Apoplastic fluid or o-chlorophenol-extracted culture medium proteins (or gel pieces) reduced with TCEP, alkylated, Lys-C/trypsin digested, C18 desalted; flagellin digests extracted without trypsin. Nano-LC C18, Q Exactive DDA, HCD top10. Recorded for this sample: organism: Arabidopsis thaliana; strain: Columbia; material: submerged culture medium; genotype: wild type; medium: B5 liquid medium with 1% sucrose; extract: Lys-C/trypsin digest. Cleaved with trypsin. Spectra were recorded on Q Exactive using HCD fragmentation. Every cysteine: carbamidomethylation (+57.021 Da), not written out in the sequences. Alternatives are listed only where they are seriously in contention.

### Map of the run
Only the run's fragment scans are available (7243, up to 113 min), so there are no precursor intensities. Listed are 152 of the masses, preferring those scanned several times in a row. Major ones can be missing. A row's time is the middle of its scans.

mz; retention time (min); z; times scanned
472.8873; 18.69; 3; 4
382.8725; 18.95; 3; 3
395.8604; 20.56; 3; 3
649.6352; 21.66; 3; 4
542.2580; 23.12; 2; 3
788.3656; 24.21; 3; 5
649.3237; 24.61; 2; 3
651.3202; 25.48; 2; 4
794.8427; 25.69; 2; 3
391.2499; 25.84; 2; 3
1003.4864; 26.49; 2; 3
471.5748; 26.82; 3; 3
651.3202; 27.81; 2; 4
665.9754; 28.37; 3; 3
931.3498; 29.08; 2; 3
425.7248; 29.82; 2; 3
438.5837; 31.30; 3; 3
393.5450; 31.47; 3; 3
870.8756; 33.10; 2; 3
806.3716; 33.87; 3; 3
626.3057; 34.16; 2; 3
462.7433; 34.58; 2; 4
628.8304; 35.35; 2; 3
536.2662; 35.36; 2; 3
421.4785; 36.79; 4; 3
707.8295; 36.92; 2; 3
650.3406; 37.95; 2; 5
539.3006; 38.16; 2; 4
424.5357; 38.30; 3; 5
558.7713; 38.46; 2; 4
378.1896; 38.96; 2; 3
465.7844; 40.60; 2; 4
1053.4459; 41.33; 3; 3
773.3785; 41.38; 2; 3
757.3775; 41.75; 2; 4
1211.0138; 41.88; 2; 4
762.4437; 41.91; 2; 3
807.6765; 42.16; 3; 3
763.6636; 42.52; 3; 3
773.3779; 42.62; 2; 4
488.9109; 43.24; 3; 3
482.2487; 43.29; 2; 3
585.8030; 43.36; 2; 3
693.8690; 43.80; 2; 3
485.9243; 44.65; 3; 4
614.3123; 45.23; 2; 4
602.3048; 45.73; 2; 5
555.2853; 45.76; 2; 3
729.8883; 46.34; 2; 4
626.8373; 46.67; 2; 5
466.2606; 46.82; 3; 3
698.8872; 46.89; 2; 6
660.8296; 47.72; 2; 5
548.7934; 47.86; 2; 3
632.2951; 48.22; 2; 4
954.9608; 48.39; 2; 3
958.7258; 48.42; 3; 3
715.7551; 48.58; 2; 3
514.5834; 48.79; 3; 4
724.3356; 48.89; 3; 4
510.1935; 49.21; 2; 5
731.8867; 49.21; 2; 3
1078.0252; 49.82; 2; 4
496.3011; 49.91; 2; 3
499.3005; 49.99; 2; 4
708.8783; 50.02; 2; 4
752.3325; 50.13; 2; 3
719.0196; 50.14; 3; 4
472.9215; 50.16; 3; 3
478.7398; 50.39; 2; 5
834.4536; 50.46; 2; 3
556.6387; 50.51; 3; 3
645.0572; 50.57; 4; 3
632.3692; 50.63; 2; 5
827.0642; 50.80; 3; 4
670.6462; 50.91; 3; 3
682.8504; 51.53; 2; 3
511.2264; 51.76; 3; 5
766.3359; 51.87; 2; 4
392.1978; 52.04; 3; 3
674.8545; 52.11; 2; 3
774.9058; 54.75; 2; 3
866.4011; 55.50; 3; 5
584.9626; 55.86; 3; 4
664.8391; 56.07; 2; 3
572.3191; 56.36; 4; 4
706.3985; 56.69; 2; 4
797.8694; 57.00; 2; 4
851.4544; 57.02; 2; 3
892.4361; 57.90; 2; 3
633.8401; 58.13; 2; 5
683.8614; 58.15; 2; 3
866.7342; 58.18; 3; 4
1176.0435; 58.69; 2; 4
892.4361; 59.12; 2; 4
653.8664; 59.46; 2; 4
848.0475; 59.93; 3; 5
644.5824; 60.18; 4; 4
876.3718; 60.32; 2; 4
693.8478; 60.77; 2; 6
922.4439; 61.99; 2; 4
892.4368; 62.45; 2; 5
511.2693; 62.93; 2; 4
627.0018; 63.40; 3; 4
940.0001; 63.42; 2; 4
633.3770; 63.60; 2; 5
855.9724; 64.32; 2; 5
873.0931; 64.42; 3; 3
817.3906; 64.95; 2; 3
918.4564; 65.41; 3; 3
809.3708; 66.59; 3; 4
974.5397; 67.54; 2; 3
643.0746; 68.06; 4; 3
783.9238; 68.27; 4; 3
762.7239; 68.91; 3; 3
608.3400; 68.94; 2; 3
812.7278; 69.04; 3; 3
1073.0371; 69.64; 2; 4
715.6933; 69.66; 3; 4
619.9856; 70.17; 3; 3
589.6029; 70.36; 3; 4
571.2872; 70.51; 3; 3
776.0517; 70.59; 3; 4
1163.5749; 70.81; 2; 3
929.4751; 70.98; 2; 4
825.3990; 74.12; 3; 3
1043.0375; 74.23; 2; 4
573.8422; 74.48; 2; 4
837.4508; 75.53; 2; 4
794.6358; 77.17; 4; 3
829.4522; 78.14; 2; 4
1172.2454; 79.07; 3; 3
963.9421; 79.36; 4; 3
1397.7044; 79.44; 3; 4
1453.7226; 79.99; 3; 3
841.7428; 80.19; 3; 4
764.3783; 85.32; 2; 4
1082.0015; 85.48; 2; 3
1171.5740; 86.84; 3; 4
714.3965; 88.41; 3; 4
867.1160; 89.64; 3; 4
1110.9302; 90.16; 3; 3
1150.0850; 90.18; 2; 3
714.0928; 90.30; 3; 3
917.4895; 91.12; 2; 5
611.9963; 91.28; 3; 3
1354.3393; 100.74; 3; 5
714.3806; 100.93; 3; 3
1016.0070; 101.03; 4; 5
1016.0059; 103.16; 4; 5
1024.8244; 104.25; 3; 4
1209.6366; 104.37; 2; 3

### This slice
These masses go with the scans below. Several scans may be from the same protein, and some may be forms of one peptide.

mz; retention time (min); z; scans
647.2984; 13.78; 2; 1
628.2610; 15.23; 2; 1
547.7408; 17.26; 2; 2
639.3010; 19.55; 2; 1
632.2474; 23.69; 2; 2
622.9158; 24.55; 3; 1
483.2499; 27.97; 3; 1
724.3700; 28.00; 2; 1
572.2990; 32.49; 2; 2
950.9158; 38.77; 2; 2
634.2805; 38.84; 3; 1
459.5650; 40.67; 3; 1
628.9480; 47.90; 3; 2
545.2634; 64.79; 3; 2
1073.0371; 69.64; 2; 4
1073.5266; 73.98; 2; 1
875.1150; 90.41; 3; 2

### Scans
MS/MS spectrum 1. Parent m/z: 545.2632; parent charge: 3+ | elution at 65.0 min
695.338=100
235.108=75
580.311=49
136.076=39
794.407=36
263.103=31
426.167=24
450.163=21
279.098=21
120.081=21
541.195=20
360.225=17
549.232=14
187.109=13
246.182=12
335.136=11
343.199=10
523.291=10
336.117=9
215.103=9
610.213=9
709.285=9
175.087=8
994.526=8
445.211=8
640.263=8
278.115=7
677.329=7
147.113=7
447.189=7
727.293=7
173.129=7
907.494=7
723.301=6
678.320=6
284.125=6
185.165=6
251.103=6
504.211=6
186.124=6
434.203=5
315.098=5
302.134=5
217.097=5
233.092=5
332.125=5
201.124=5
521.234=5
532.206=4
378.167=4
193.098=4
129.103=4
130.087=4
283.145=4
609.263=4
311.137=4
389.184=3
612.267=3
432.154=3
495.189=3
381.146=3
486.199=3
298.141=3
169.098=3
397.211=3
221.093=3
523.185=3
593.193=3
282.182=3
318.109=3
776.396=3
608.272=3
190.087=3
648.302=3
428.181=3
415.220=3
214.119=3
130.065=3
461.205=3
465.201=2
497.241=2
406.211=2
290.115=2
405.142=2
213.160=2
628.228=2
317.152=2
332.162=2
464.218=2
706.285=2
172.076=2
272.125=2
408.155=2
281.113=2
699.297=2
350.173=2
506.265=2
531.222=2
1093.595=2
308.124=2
ID: DFYDVSLVDGYNVK
Confidence: 99%
From: Pathogenesis-related protein 5 (At1g75040, P28493, Arabidopsis thaliana)
Peak annotations: 120.081: Imm-F, 129.103: y1-H2O+, 130.087: y1-NH3+, 136.076: Imm-Y, 147.113: y1+, 169.098: VS-H2O internal, 173.129: SL-CO internal, 185.165: LV-CO internal, 186.124: NV-CO internal, 187.109: VS internal, 193.098: GY-CO internal, 201.124: SL internal, 213.160: LV internal, 214.119: NV internal, 215.103: DV internal, 221.093: GY internal, 235.108: a2+, 246.182: y2+, 251.103: YD-CO internal, 263.103: b2+, 272.125: VDG internal, 278.115: YN internal, 279.098: YD internal, 283.145: FY-CO internal, 284.125: DVS-H2O internal, 302.134: DVS internal, 311.137: FY internal, 335.136: GYN internal, 336.117: DGY internal, 343.199: y3-NH3+, 360.225: y3+, 378.167: YDV internal, 408.155: b3-H2O+, 415.220: DVSL internal, 426.167: b3+, 434.203: GYNV internal, 450.163: DGYN internal, 465.201: YDVS internal, 506.265: y4-NH3+, 523.185: b4-H2O+, 523.291: y4+, 541.195: b4+, 580.311: y5+, 612.267: a5+, 640.263: b5+, 677.329: y6-H2O+, 695.338: y6+, 699.297: a6+, 709.285: b6-H2O+, 727.293: b6+, 776.396: y7-H2O+, 794.407: y7+, 907.494: y8+, 994.526: y9+, 1093.595: y10+

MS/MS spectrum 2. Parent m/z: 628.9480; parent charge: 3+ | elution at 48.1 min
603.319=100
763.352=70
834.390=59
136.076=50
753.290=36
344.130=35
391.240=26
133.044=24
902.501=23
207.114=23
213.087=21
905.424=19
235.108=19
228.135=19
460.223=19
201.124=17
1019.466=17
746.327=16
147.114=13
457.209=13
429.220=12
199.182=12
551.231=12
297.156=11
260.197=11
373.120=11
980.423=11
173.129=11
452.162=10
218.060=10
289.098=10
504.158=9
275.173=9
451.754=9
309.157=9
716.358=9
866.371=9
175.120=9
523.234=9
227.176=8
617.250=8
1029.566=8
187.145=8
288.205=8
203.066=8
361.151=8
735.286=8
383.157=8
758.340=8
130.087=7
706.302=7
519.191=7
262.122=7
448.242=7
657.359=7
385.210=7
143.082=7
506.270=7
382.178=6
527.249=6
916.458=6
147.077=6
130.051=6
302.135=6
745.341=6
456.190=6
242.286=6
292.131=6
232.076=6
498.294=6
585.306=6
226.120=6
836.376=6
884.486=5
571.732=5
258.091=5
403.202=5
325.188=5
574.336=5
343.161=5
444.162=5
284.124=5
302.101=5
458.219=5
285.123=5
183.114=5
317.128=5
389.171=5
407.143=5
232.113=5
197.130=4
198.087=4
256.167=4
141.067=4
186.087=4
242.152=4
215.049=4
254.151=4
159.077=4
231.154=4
ID: YAGCVSDLNAACPDMLK
Confidence: 99%
From: Pathogenesis-related protein 5 (At1g75040, P28493, Arabidopsis thaliana)
Peak annotations: 130.087: y1-NH3+, 133.044: Imm-C(cam), 136.076: Imm-Y, 143.082: AA internal, 147.114: y1+, 186.087: NA internal, 203.066: SD internal, 207.114: a2+, 213.087: PD internal, 218.060: GC internal, 228.135: LN internal, 232.076: AC internal, 235.108: b2+, 258.091: CP internal, 260.197: y2+, 284.124: VSD-H2O internal, 289.098: AGC internal, 292.131: b3+, 302.135: VSD internal, 317.128: GCV internal, 343.161: DLN internal, 344.130: PDM internal, 373.120: CPD internal, 382.178: y6++, 391.240: y3+, 452.162: b4+, 504.158: CPDM internal, 506.270: y4+, 523.234: a5+, 551.231: b5+, 585.306: y5-H2O+, 603.319: y5+, 735.286: b7-H2O+, 745.341: y6-H2O+, 746.327: y6-NH3+, 753.290: b7+, 763.352: y6+, 834.390: y7+, 866.371: b8+, 905.424: y8+, 980.423: b9+, 1019.466: y9+

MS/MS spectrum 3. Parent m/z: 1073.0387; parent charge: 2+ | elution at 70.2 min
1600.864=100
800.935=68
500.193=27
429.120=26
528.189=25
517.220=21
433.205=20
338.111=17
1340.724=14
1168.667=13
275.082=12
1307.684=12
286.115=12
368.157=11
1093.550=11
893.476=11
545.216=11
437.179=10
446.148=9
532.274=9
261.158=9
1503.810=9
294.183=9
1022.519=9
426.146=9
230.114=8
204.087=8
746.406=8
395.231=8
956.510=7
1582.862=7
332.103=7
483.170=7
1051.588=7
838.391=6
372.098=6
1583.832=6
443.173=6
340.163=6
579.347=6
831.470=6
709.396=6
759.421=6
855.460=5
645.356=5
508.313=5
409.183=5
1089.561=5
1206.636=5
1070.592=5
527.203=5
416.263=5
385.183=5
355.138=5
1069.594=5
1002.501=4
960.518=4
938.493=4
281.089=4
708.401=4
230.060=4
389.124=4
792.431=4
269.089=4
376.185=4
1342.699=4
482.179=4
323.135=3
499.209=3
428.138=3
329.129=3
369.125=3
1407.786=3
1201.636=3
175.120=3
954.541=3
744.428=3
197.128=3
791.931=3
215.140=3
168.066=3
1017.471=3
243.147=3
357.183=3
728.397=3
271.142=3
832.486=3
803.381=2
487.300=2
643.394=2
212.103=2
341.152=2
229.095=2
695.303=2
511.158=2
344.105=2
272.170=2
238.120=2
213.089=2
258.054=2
ID: CNGGGVPPVTLAEFTLVGDGGK
Confidence: 99%
From: Pathogenesis-related protein 5 (At1g75040, P28493, Arabidopsis thaliana)
Peak annotations: 197.128: VP internal, 215.140: TL internal, 229.095: NGG internal, 243.147: y3-H2O+, 258.054: b2-NH3+, 261.158: y3+, 271.142: GGGV internal, 275.082: b2+, 286.115: NGGG internal, 294.183: VPP internal, 332.103: b3+, 372.098: b4-NH3+, 376.185: y4+, 389.124: b4+, 395.231: PPVT internal, 428.138: b5-H2O+, 429.120: b5-NH3+, 433.205: y5+, 446.148: b5+, 508.313: PPVTL internal, 517.220: a6+, 527.203: b6-H2O+, 528.189: b6-NH3+, 532.274: y6+, 545.216: b6+, 645.356: y7+, 728.397: y8-H2O+, 746.406: y8+, 791.931: y16-H2O++, 792.431: y16-H2O++ iso1, 800.935: y16++, 838.391: b9+, 893.476: y9+, 1022.519: y10+, 1093.550: y11+, 1206.636: y12+, 1307.684: y13+, 1503.810: y15+, 1582.862: y16-H2O+, 1583.832: y16-NH3+, 1600.864: y16+

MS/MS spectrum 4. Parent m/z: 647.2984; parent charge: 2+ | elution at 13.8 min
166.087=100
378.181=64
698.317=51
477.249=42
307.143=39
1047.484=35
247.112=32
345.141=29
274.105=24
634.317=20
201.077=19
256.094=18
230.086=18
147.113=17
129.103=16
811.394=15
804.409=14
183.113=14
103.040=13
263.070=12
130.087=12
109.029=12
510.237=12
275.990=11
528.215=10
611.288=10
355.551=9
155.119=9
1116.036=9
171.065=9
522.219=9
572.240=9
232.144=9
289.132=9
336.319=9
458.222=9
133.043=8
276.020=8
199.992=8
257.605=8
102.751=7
ID: VM[+15.9949]DQNNVVACK
Confidence: 99%
From: Pathogenesis-related protein 5 (At1g75040, P28493, Arabidopsis thaliana)
Peak annotations: 129.103: y1-H2O+, 130.087: y1-NH3+, 133.043: Imm-C(cam), 147.113: y1+, 183.113: b2-CH4SO+, 247.112: b2+, 289.132: y2-H2O+, 307.143: y2+, 378.181: y3+, 458.222: y8-NH3++, 477.249: y4+, 804.409: y7+, 1047.484: y9+

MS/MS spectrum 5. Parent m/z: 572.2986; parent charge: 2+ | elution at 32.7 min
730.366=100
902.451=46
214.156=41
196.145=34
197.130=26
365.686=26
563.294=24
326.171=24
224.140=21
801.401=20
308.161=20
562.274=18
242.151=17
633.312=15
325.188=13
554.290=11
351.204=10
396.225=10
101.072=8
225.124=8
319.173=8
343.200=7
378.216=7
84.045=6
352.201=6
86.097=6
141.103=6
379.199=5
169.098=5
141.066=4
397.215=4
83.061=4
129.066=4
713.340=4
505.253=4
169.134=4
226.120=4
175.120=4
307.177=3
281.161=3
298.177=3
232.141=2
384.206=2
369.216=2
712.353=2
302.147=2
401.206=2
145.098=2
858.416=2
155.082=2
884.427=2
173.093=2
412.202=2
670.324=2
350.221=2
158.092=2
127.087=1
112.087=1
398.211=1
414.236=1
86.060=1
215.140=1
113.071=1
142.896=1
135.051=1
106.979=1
ID: QLTAPAGWSGR
Confidence: 99%
From: Pathogenesis-related protein 5 (At1g75040, P28493, Arabidopsis thaliana)
Peak annotations: 84.045: Imm-Q-NH3, 86.097: Imm-L/I, 101.072: a1+, 112.087: Imm-R-NH3, 129.066: AG internal, 141.103: AP-CO internal, 145.098: TA-CO internal, 155.082: TA-H2O internal, 158.092: y1-NH3+, 169.098: AP internal, 173.093: TA internal, 175.120: y1+, 197.130: LT-H2O internal, 214.156: a2+, 215.140: LT internal, 224.140: b2-H2O+, 225.124: b2-NH3+, 226.120: PAG internal, 232.141: y2+, 242.151: b2+, 302.147: y3-NH3+, 319.173: y3+, 325.188: b3-H2O+, 326.171: b3-NH3+, 343.200: b3+, 365.686: y7++, 396.225: b4-H2O+, 401.206: y8++, 412.202: PAGW internal, 414.236: b4+, 505.253: y4+, 562.274: y5+, 563.294: p-H2O++, 633.312: y6+, 712.353: y7-H2O+, 713.340: y7-NH3+, 730.366: y7+, 801.401: y8+, 902.451: y9+

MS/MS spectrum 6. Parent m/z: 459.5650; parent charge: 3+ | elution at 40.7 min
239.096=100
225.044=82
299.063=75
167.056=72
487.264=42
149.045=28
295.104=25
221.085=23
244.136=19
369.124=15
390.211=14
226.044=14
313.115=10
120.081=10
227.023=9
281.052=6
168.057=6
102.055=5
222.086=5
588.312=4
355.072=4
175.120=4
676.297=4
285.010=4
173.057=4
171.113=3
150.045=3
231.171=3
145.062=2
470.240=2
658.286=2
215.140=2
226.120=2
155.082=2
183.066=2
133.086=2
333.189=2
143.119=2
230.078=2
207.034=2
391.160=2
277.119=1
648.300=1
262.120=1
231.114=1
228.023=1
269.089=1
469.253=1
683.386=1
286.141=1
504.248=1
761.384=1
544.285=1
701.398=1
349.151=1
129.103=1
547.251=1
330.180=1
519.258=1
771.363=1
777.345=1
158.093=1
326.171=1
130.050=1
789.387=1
ID: LGDGGFELTPGASR
Confidence: 99%
From: Pathogenesis-related protein 5 (At1g75040, P28493, Arabidopsis thaliana)
Peak annotations: 102.055: Imm-E, 120.081: Imm-F, 143.119: a2+, 158.093: y1-NH3+, 171.113: b2+, 175.120: y1+, 244.136: y5++, 286.141: b3+, 333.189: y3+, 390.211: y4+, 469.253: y5-H2O+, 470.240: y5-NH3+, 487.264: y5+, 519.258: a6+, 547.251: b6+, 588.312: y6+, 648.300: a7+, 658.286: b7-H2O+, 676.297: b7+, 683.386: y7-H2O+, 701.398: y7+, 761.384: a8+, 771.363: b8-H2O+, 789.387: b8+

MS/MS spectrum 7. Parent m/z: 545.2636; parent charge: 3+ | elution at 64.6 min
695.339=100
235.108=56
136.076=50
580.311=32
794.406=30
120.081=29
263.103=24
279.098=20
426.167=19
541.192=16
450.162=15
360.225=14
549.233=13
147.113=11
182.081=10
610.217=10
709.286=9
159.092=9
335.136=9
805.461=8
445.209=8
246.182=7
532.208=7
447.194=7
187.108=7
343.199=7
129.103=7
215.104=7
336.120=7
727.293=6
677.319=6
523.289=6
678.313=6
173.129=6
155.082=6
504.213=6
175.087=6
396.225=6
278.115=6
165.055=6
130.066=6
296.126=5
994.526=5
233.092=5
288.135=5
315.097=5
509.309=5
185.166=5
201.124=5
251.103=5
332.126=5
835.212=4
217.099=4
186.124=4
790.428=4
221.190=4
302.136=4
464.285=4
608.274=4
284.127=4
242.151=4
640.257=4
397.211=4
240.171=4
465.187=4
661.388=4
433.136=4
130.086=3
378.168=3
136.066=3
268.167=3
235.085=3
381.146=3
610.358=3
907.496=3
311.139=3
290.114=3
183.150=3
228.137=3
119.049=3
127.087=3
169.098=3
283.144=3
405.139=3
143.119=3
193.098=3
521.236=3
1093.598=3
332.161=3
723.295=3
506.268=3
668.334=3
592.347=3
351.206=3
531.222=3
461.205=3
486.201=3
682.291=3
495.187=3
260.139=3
The same precursor as scan 1 and at about the same time. Recurring here: scan 1's y3+, y4+, y5+, y6+, y7+, y8+, y9+ and y10+.
ID: DFYDVSLVDGYNVK
Confidence: 99%
From: Pathogenesis-related protein 5 (At1g75040, P28493, Arabidopsis thaliana)
Peak annotations: 120.081: Imm-F, 129.103: y1-H2O+, 130.086: y1-NH3+, 136.076: Imm-Y, 147.113: y1+, 169.098: VS-H2O internal, 173.129: SL-CO internal, 187.108: VS internal, 201.124: SL internal, 215.104: DV internal, 235.108: a2+, 246.182: y2+, 251.103: YD-CO internal, 263.103: b2+, 278.115: YN internal, 279.098: YD internal, 283.144: FY-CO internal, 284.127: DVS-H2O internal, 302.136: DVS internal, 311.139: FY internal, 335.136: GYN internal, 336.120: DGY internal, 343.199: y3-NH3+, 360.225: y3+, 378.168: YDV internal, 426.167: b3+, 450.162: DGYN internal, 523.289: y4+, 541.192: b4+, 580.311: y5+, 640.257: b5+, 678.313: y6-NH3+, 695.339: y6+, 709.286: b6-H2O+, 727.293: b6+, 794.406: y7+, 907.496: y8+, 994.526: y9+, 1093.598: y10+

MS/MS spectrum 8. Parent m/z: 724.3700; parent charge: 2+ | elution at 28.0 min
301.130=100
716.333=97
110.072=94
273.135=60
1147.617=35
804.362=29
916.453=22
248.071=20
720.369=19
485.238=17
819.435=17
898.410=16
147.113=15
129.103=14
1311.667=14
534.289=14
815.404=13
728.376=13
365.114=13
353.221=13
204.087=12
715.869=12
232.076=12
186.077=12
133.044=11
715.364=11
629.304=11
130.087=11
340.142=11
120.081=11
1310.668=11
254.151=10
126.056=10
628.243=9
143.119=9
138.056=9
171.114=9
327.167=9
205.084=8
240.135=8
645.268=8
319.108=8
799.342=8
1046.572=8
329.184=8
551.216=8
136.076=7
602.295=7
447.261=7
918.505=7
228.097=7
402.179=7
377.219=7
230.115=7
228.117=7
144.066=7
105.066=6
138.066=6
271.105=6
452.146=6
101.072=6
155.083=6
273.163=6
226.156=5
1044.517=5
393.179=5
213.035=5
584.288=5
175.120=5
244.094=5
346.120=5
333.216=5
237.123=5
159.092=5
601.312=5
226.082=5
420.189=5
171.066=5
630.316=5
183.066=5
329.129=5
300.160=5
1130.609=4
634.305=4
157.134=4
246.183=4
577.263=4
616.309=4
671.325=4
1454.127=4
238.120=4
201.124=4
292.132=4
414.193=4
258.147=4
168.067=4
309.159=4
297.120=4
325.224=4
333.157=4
ID: HYTQVVWSNSVK
Confidence: 99%
From: CAP (Cysteine-rich secretory proteins, Antigen 5, and Pathogenesis-related 1 protein) superfamily protein (At1g50050, F4I4X9, Arabidopsis thaliana)
Peak annotations: 101.072: Imm-Q, 110.072: Imm-H, 129.103: y1-H2O+, 130.087: y1-NH3+, 136.076: Imm-Y, 147.113: y1+, 159.092: Imm-W, 230.115: TQ internal, 246.183: y2+, 273.135: a2+, 301.130: b2+, 329.184: TQV internal, 333.216: y3+, 393.179: YTQ internal, 402.179: b3+, 447.261: y4+, 534.289: y5+, 601.312: a5+, 629.304: b5+, 715.364: p-H2O++, 715.869: p-NH3++, 720.369: y6+, 728.376: b6+, 819.435: y7+, 918.505: y8+, 1046.572: y9+, 1147.617: y10+, 1310.668: y11+, 1311.667: y11+ iso1

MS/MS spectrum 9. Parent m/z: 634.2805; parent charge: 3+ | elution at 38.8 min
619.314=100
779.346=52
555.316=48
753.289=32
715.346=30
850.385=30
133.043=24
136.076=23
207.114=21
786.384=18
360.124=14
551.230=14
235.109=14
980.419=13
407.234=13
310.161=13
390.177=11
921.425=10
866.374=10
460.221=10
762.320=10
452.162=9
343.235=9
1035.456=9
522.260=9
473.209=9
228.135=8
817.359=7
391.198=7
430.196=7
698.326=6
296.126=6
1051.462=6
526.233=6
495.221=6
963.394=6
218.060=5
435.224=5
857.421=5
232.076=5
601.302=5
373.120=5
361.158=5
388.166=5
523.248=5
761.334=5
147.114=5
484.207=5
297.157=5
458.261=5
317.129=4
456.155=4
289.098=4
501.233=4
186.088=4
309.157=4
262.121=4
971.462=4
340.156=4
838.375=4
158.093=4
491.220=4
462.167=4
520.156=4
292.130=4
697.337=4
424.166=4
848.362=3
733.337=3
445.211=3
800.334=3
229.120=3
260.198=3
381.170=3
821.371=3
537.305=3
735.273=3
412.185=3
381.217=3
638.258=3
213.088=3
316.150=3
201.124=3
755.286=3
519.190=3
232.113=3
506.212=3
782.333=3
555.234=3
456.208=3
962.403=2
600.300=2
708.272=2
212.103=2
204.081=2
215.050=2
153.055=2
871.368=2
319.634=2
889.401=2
Against scan 2, this peptide measures about 16.00 Da heavier. The peaks in common include that scan's b3+, b4+, b5+, b7+, b8+, b9+, y1+ and y2+. Moved by the same mass, divided by the ion's charge: scan 2's y3+ to 407.234, y4+ to 522.260, y5+ to 619.314, y6+ to 779.346, y6++ to 390.177.
ID: YAGCVSDLNAACPDM[+15.9949]LK
Confidence: 99%
From: Pathogenesis-related protein 5 (At1g75040, P28493, Arabidopsis thaliana)
Peak annotations: 133.043: Imm-C(cam), 136.076: Imm-Y, 147.114: y1+, 158.093: NA-CO internal, 186.088: NA internal, 201.124: DL-CO internal, 204.081: AC-CO internal, 207.114: a2+, 213.088: PD internal, 218.060: GC internal, 228.135: LN internal, 229.120: DL internal, 232.076: AC internal, 235.109: b2+, 260.198: y2+, 289.098: AGC internal, 292.130: b3+, 310.161: y5++, 316.150: SDL internal, 317.129: GCV internal, 343.235: y3-CH4SO+, 360.124: PDM[+15.9949] internal, 373.120: CPD internal, 381.170: y6-H2O++, 388.166: AGCV internal, 390.177: y6++, 407.234: y3+, 424.166: a4+, 430.196: SDLN internal, 452.162: b4+, 458.261: y4-CH4SO+, 462.167: CVSD internal, 473.209: PDM[+15.9949]L internal, 520.156: CPDM[+15.9949] internal, 522.260: y4+, 551.230: b5+, 555.316: y5-CH4SO+, 601.302: y5-H2O+, 619.314: y5+, 638.258: b6+, 715.346: y6-CH4SO+, 735.273: b7-H2O+, 753.289: b7+, 761.334: y6-H2O+, 762.320: y6-NH3+, 779.346: y6+, 786.384: y7-CH4SO+, 838.375: a8+, 848.362: b8-H2O+, 850.385: y7+, 857.421: y8-CH4SO+, 866.374: b8+, 921.425: y8+, 962.403: b9-H2O+, 963.394: b9-NH3+, 971.462: y9-CH4SO+, 980.419: b9+, 1035.456: y9+, 1051.462: b10+

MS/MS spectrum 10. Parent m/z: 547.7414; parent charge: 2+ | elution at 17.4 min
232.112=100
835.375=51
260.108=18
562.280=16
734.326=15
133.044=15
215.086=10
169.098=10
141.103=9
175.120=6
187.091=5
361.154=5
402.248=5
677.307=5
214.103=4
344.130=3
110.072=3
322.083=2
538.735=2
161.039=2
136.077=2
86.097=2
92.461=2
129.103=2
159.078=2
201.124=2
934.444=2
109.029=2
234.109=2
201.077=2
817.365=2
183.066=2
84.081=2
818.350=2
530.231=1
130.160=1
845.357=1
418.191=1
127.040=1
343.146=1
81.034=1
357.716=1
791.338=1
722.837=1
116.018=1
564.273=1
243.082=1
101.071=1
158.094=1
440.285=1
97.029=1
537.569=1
ID: CVTGDCGGLR
Confidence: 99%
From: Pathogenesis-related protein 5 (At1g75040, P28493, Arabidopsis thaliana)
Peak annotations: 86.097: Imm-L/I, 133.044: a1+, 158.094: y1-NH3+, 159.078: TG internal, 175.120: y1+, 201.124: VT internal, 232.112: a2+, 260.108: b2+, 343.146: b3-H2O+, 361.154: b3+, 402.248: y4+, 418.191: y8++, 538.735: p-H2O++, 562.280: y5+, 677.307: y6+, 734.326: y7+, 817.365: y8-H2O+, 818.350: y8-NH3+, 835.375: y8+, 934.444: y9+

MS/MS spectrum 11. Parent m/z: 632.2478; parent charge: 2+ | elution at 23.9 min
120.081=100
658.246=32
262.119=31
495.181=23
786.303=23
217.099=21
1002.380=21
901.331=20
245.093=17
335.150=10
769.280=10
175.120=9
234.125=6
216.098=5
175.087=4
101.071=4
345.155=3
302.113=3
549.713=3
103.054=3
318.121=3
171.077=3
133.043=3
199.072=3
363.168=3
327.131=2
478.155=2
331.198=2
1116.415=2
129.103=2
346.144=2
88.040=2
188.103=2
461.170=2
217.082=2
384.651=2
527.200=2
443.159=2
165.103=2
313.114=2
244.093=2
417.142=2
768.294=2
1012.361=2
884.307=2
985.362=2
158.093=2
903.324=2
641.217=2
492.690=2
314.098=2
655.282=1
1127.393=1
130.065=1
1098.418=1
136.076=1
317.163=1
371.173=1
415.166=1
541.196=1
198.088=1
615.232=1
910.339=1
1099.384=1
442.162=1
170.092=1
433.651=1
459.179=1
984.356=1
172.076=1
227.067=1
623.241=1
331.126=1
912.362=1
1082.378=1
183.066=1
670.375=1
ID: FNTDQYCCR
Confidence: 99%
From: Pathogenesis-related protein 5 (At1g75040, P28493, Arabidopsis thaliana)
Peak annotations: 88.040: Imm-D, 101.071: Imm-Q, 120.081: Imm-F, 133.043: Imm-C(cam), 136.076: Imm-Y, 158.093: y1-NH3+, 175.120: y1+, 188.103: NT-CO internal, 198.088: NT-H2O internal, 199.072: TD-H2O internal, 216.098: NT internal, 217.082: TD internal, 234.125: a2+, 244.093: DQ internal, 245.093: b2-NH3+, 262.119: b2+, 313.114: NTD-H2O internal, 318.121: y2-NH3+, 331.126: NTD internal, 335.150: y2+, 345.155: b3-H2O+, 346.144: b3-NH3+, 363.168: b3+, 442.162: y6-H2O++, 461.170: b4-NH3+, 478.155: y3-NH3+, 492.690: y7-H2O++, 495.181: y3+, 549.713: y8-H2O++, 623.241: p-H2O++, 641.217: y4-NH3+, 658.246: y4+, 769.280: y5-NH3+, 786.303: y5+, 884.307: y6-NH3+, 901.331: y6+, 1002.380: y7+, 1098.418: y8-H2O+, 1116.415: y8+

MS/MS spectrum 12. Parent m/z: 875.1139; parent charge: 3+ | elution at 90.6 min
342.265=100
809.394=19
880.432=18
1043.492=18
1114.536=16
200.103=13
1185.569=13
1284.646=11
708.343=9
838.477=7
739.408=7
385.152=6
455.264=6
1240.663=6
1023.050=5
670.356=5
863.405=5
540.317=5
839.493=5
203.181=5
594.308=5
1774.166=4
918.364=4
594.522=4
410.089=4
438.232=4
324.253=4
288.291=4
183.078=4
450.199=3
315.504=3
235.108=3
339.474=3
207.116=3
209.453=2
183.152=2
ID: AQVGVANVVWDTVVAAYATNYANAR
Confidence: 99%
From: CAP (Cysteine-rich secretory proteins, Antigen 5, and Pathogenesis-related 1 protein) superfamily protein (At1g50050, F4I4X9, Arabidopsis thaliana)
Peak annotations: 183.078: b2-NH3+, 200.103: b2+, 207.116: AY-CO internal, 235.108: AY internal, 438.232: b5-NH3+, 450.199: YATN internal, 455.264: b5+, 594.308: y5+, 708.343: y6+, 739.408: b8+, 809.394: y7+, 838.477: b9+, 863.405: y8-NH3+, 880.432: y8+, 1043.492: y9+, 1114.536: y10+, 1185.569: y11+, 1284.646: y12+

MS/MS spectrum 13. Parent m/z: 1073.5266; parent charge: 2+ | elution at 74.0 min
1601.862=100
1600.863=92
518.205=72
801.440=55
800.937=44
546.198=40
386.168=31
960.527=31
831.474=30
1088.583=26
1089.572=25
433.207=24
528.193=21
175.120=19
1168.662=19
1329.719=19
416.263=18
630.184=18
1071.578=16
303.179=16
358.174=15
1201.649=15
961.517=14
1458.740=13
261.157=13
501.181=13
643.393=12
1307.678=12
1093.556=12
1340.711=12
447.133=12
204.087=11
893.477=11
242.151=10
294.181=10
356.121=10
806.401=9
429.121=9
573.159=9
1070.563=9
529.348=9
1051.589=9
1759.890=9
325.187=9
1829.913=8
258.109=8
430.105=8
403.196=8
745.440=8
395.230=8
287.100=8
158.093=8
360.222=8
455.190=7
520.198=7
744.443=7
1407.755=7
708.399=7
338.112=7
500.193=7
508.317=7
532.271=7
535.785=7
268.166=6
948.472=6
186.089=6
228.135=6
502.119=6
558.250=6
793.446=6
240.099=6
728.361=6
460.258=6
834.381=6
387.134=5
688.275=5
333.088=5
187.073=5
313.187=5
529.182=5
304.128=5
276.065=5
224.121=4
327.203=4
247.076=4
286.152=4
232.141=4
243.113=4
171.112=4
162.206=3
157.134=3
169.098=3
Compared with scan 3, the neutral mass is about 0.98 Da heavier. Shared peaks include that scan's y3+, y5+, y6+, y9+, y11+, y13+, y16+ and y16++. Shifted by that mass: scan 3's b2+ to 276.065, b3+ to 333.088, b5+ to 447.133, b6+ to 546.198.
ID: CN[+0.9840]GGGVPPVTLAEFTLVGDGGK
Confidence: 90%
From: Pathogenesis-related protein 5 (At1g75040, P28493, Arabidopsis thaliana)
Peak annotations: 261.157: y3+, 276.065: b2+, 287.100: N[+0.9840]GGG internal, 294.181: VPP internal, 333.088: b3+, 358.174: y4-H2O+, 395.230: PPVT internal, 429.121: b5-H2O+, 430.105: b5-NH3+, 433.207: y5+, 447.133: b5+, 508.317: PPVTL internal, 518.205: a6+, 528.193: b6-H2O+, 532.271: y6+, 546.198: b6+, 800.937: y16++, 801.440: y16++ iso1, 893.477: y9+, 1093.556: y11+, 1307.678: y13+, 1600.863: y16+, 1601.862: y16+ iso1

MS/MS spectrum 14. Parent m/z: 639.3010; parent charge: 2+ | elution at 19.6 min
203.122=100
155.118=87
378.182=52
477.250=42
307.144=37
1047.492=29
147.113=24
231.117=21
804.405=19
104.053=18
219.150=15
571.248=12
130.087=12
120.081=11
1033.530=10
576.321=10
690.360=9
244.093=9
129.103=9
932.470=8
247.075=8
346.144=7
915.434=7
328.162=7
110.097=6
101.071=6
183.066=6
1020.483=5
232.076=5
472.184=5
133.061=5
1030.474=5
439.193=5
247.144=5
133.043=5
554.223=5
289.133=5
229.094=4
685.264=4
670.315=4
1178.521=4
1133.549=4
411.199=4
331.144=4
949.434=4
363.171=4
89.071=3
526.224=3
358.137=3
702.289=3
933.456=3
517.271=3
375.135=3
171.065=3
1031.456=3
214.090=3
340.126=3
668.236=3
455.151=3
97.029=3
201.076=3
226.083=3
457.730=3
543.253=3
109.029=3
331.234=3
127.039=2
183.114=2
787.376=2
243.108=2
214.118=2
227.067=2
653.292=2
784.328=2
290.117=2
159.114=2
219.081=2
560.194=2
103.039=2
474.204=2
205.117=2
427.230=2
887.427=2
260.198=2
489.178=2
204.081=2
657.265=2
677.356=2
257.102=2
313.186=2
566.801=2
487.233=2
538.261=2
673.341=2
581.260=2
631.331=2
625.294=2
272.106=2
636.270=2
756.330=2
Compared with scan 4, the neutral mass is about 15.99 Da lighter. The peaks in common include that scan's y1+, y2+, y3+, y4+, y7+ and y9+. Moved by the same mass: that scan's b2+ to 231.117.
ID: VMDQNNVVACK
Confidence: 99%
From: Pathogenesis-related protein 5 (At1g75040, P28493, Arabidopsis thaliana)
Peak annotations: 101.071: Imm-Q, 104.053: Imm-M, 129.103: y1-H2O+, 130.087: y1-NH3+, 133.043: Imm-C(cam), 147.113: y1+, 203.122: a2+, 204.081: AC-CO internal, 214.118: NV internal, 219.081: MD-CO internal, 229.094: NN internal, 231.117: b2+, 232.076: AC internal, 243.108: QN internal, 244.093: DQ internal, 247.075: MD internal, 289.133: y2-H2O+, 290.117: y2-NH3+, 307.144: y2+, 313.186: NVV internal, 328.162: NNV internal, 331.144: VAC internal, 346.144: b3+, 358.137: DQN internal, 375.135: MDQ internal, 378.182: y3+, 427.230: NNVV internal, 472.184: DQNN internal, 474.204: b4+, 477.250: y4+, 489.178: MDQN internal, 576.321: y5+, 581.260: y10-NH3++, 673.341: y6-NH3+, 685.264: b6-NH3+, 690.360: y6+, 702.289: b6+, 784.328: b7-NH3+, 787.376: y7-NH3+, 804.405: y7+, 915.434: y8-NH3+, 932.470: y8+, 1030.474: y9-NH3+, 1047.492: y9+

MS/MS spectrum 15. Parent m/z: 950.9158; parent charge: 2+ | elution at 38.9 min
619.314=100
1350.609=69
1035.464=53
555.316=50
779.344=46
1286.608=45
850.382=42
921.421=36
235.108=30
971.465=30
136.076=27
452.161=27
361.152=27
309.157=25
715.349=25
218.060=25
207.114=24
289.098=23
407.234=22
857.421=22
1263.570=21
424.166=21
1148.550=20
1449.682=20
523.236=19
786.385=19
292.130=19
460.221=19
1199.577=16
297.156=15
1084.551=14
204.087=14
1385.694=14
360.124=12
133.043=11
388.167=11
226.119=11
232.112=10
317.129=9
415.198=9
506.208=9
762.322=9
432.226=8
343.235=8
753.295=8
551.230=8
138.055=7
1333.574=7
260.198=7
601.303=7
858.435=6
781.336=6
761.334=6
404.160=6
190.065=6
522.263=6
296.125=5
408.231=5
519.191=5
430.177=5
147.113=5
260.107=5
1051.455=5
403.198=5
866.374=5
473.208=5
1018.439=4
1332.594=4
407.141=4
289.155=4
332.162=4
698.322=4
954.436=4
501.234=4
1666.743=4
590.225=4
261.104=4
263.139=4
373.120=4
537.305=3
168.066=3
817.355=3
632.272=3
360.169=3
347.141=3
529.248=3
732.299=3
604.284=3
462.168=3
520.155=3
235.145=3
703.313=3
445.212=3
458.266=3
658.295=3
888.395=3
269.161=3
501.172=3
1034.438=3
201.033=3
The same neutral mass as scan 9, at another charge and at about the same time. Recurring here: that scan's y2+, y3+, y4+, y5+, y6+, y7+, y8+ and y9+.
ID: YAGCVSDLNAACPDM[+15.9949]LK
Confidence: 99%
From: Pathogenesis-related protein 5 (At1g75040, P28493, Arabidopsis thaliana)
Peak annotations: 133.043: Imm-C(cam), 136.076: Imm-Y, 147.113: y1+, 190.065: GC-CO internal, 207.114: a2+, 218.060: GC internal, 232.112: CV-CO internal, 235.108: b2+, 260.107: CV internal, 260.198: y2+, 289.098: AGC internal, 292.130: b3+, 317.129: GCV internal, 343.235: y3-CH4SO+, 347.141: CVS internal, 360.124: PDM[+15.9949] internal, 373.120: CPD internal, 388.167: AGCV internal, 404.160: GCVS internal, 407.234: y3+, 424.166: a4+, 452.161: b4+, 462.168: CVSD internal, 473.208: PDM[+15.9949]L internal, 520.155: CPDM[+15.9949] internal, 522.263: y4+, 523.236: a5+, 551.230: b5+, 555.316: y5-CH4SO+, 601.303: y5-H2O+, 619.314: y5+, 715.349: y6-CH4SO+, 753.295: b7+, 761.334: y6-H2O+, 762.322: y6-NH3+, 779.344: y6+, 786.385: y7-CH4SO+, 850.382: y7+, 857.421: y8-CH4SO+, 866.374: b8+, 921.421: y8+, 971.465: y9-CH4SO+, 1018.439: y9-NH3+, 1034.438: b10-NH3+, 1035.464: y9+, 1051.455: b10+, 1084.551: y10-CH4SO+, 1148.550: y10+, 1199.577: y11-CH4SO+, 1263.570: y11+, 1286.608: y12-CH4SO+, 1332.594: y12-H2O+, 1333.574: y12-NH3+, 1350.609: y12+, 1449.682: y13+, 1666.743: y15+

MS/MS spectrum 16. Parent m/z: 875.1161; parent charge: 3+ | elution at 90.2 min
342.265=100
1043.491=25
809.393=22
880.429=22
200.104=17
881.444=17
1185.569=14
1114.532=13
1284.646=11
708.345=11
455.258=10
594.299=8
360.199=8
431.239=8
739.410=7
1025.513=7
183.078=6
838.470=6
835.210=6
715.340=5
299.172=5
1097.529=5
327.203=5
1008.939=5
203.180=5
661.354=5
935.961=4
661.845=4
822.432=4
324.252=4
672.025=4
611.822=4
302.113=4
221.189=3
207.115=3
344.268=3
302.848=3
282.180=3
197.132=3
Same precursor as scan 12 and at about the same time. The peaks in common include that scan's y5+, y6+, y7+, y8+, y9+, y10+, y11+ and y12+.
ID: AQVGVANVVWDTVVAAYATNYANAR
Confidence: 99%
From: CAP (Cysteine-rich secretory proteins, Antigen 5, and Pathogenesis-related 1 protein) superfamily protein (At1g50050, F4I4X9, Arabidopsis thaliana)
Peak annotations: 183.078: b2-NH3+, 200.104: b2+, 299.172: b3+, 302.113: WD internal, 327.203: VGVA internal, 360.199: y3+, 431.239: y4+, 455.258: b5+, 594.299: y5+, 708.345: y6+, 739.410: b8+, 809.393: y7+, 838.470: b9+, 880.429: y8+, 1043.491: y9+, 1114.532: y10+, 1185.569: y11+, 1284.646: y12+

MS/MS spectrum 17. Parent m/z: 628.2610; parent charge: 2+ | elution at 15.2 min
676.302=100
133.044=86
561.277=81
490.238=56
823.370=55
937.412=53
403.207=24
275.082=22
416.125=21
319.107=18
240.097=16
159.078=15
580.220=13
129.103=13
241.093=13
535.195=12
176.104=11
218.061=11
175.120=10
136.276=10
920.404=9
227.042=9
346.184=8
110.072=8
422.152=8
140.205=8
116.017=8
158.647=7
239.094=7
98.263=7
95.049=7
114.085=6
ID: TGCNFDASGNGR
Confidence: 99%
From: Pathogenesis-related protein 5 (At1g75040, P28493, Arabidopsis thaliana)
Peak annotations: 133.044: Imm-C(cam), 159.078: b2+, 175.120: y1+, 218.061: GC internal, 275.082: CN internal, 319.107: b3+, 346.184: y3+, 403.207: y4+, 416.125: b4-NH3+, 422.152: CNF internal, 490.238: y5+, 561.277: y6+, 580.220: b5+, 676.302: y7+, 823.370: y8+, 937.412: y9+

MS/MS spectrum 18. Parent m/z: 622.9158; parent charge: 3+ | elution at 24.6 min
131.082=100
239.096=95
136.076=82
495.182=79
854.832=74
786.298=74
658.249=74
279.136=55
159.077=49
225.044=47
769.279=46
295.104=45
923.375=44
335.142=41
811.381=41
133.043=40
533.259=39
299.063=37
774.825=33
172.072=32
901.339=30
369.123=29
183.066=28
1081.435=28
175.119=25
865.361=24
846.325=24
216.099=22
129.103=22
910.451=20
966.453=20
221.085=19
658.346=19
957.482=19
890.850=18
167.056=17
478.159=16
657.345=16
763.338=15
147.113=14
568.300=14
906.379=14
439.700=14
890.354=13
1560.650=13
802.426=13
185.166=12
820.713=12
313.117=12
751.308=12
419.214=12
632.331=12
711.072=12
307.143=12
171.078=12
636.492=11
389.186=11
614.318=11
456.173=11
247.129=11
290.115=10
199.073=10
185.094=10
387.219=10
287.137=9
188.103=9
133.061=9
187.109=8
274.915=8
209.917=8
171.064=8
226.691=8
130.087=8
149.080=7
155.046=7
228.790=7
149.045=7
Compared with scan 11, this peptide measures about 603.24 Da heavier. The peaks in common include scan 11's y1+, y3+, y4+, y5+ and y6+. Shifted by that mass: scan 11's b2+ to 865.361 (b7+ here).
ID: SACERFNTDQYCCR
Confidence: 99%
From: Pathogenesis-related protein 5 (At1g75040, P28493, Arabidopsis thaliana)
Peak annotations: 131.082: a2+, 133.043: Imm-C(cam), 136.076: Imm-Y, 159.077: b2+, 175.119: y1+, 188.103: NT-CO internal, 216.099: NT internal, 478.159: y3-NH3+, 495.182: y3+, 658.249: y4+, 751.308: b6+, 769.279: y5-NH3+, 774.825: y11++, 786.298: y5+, 846.325: y12-NH3++, 854.832: y12++, 865.361: b7+, 890.354: y13++, 890.850: y13++ iso1, 901.339: y6+, 1081.435: b9+

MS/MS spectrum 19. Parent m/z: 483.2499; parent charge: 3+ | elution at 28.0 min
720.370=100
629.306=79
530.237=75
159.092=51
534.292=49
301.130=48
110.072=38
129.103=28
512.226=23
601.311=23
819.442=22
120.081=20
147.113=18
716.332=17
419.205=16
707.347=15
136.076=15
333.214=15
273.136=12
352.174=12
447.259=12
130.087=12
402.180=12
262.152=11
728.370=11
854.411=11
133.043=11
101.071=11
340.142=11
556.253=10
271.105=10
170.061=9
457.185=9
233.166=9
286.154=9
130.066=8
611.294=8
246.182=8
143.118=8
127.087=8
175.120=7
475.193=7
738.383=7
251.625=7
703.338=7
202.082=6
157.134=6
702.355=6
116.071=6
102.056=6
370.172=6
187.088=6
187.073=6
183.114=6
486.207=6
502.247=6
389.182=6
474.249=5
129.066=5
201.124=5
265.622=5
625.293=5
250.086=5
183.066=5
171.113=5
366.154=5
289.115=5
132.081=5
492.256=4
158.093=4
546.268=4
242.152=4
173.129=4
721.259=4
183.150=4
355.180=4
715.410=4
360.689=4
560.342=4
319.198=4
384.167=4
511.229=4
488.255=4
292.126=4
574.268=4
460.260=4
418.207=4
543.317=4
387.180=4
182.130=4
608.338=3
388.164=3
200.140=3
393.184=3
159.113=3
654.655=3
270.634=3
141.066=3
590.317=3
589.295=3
The same neutral mass as scan 8, at another charge and at about the same time. The peaks in common include that scan's b6+, y1+, y2+, y3+, y4+, y5+, y6+ and y7+.
ID: HYTQVVWSNSVK
Confidence: 99%
From: CAP (Cysteine-rich secretory proteins, Antigen 5, and Pathogenesis-related 1 protein) superfamily protein (At1g50050, F4I4X9, Arabidopsis thaliana)
Peak annotations: 101.071: Imm-Q, 110.072: Imm-H, 129.103: y1-H2O+, 130.087: y1-NH3+, 136.076: Imm-Y, 147.113: y1+, 159.092: Imm-W, 202.082: SN internal, 246.182: y2+, 265.622: b4++, 271.105: SNS-H2O internal, 273.136: a2+, 286.154: VW internal, 289.115: SNS internal, 301.130: b2+, 333.214: y3+, 352.174: y6-NH3++, 360.689: y6++, 384.167: b3-H2O+, 388.164: WSN internal, 402.180: b3+, 447.259: y4+, 475.193: WSNS internal, 512.226: b4-H2O+, 530.237: b4+, 534.292: y5+, 601.311: a5+, 611.294: b5-H2O+, 629.306: b5+, 702.355: y6-H2O+, 703.338: y6-NH3+, 720.370: y6+, 728.370: b6+, 819.442: y7+

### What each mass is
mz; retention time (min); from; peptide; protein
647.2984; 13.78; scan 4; VM[+15.9949]DQNNVVACK; At1g75040
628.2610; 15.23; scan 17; TGCNFDASGNGR; At1g75040
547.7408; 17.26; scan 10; CVTGDCGGLR; At1g75040
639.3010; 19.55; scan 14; VMDQNNVVACK; At1g75040
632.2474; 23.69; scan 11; FNTDQYCCR; At1g75040
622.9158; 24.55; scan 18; SACERFNTDQYCCR; At1g75040
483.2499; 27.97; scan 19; HYTQVVWSNSVK; CAP (Cysteine-rich secretory proteins, Antigen 5, and Pathogenesis-related 1 protein) superfamily protein (F4I4X9)
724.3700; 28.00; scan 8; HYTQVVWSNSVK; CAP (Cysteine-rich secretory proteins, Antigen 5, and Pathogenesis-related 1 protein) superfamily protein (F4I4X9)
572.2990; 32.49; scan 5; QLTAPAGWSGR; At1g75040
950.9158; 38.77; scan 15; YAGCVSDLNAACPDM[+15.9949]LK; At1g75040
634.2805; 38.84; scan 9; YAGCVSDLNAACPDM[+15.9949]LK; At1g75040
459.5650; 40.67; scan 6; LGDGGFELTPGASR; At1g75040
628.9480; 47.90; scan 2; YAGCVSDLNAACPDMLK; At1g75040
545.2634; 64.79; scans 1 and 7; DFYDVSLVDGYNVK; At1g75040
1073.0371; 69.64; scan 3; CNGGGVPPVTLAEFTLVGDGGK; At1g75040
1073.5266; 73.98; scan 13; CN[+0.9840]GGGVPPVTLAEFTLVGDGGK; At1g75040
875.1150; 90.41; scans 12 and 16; AQVGVANVVWDTVVAAYATNYANAR; CAP (Cysteine-rich secretory proteins, Antigen 5, and Pathogenesis-related 1 protein) superfamily protein (F4I4X9)

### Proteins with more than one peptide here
- Scans 1, 2, 3, 4, 5, 6, 7, 9, 10, 11, 13, 14, 15, 17 and 18: 10 peptides of Pathogenesis-related protein 5 (At1g75040, P28493, Arabidopsis thaliana). These scans cover residues 48-72, 77-134 and 148-189 of its 239 residues.
- Scans 8, 12, 16 and 19: 2 peptides of CAP (Cysteine-rich secretory proteins, Antigen 5, and Pathogenesis-related 1 protein) superfamily protein (At1g50050, F4I4X9, Arabidopsis thaliana). These scans cover residues 39-63 and 120-131 of its 226 residues.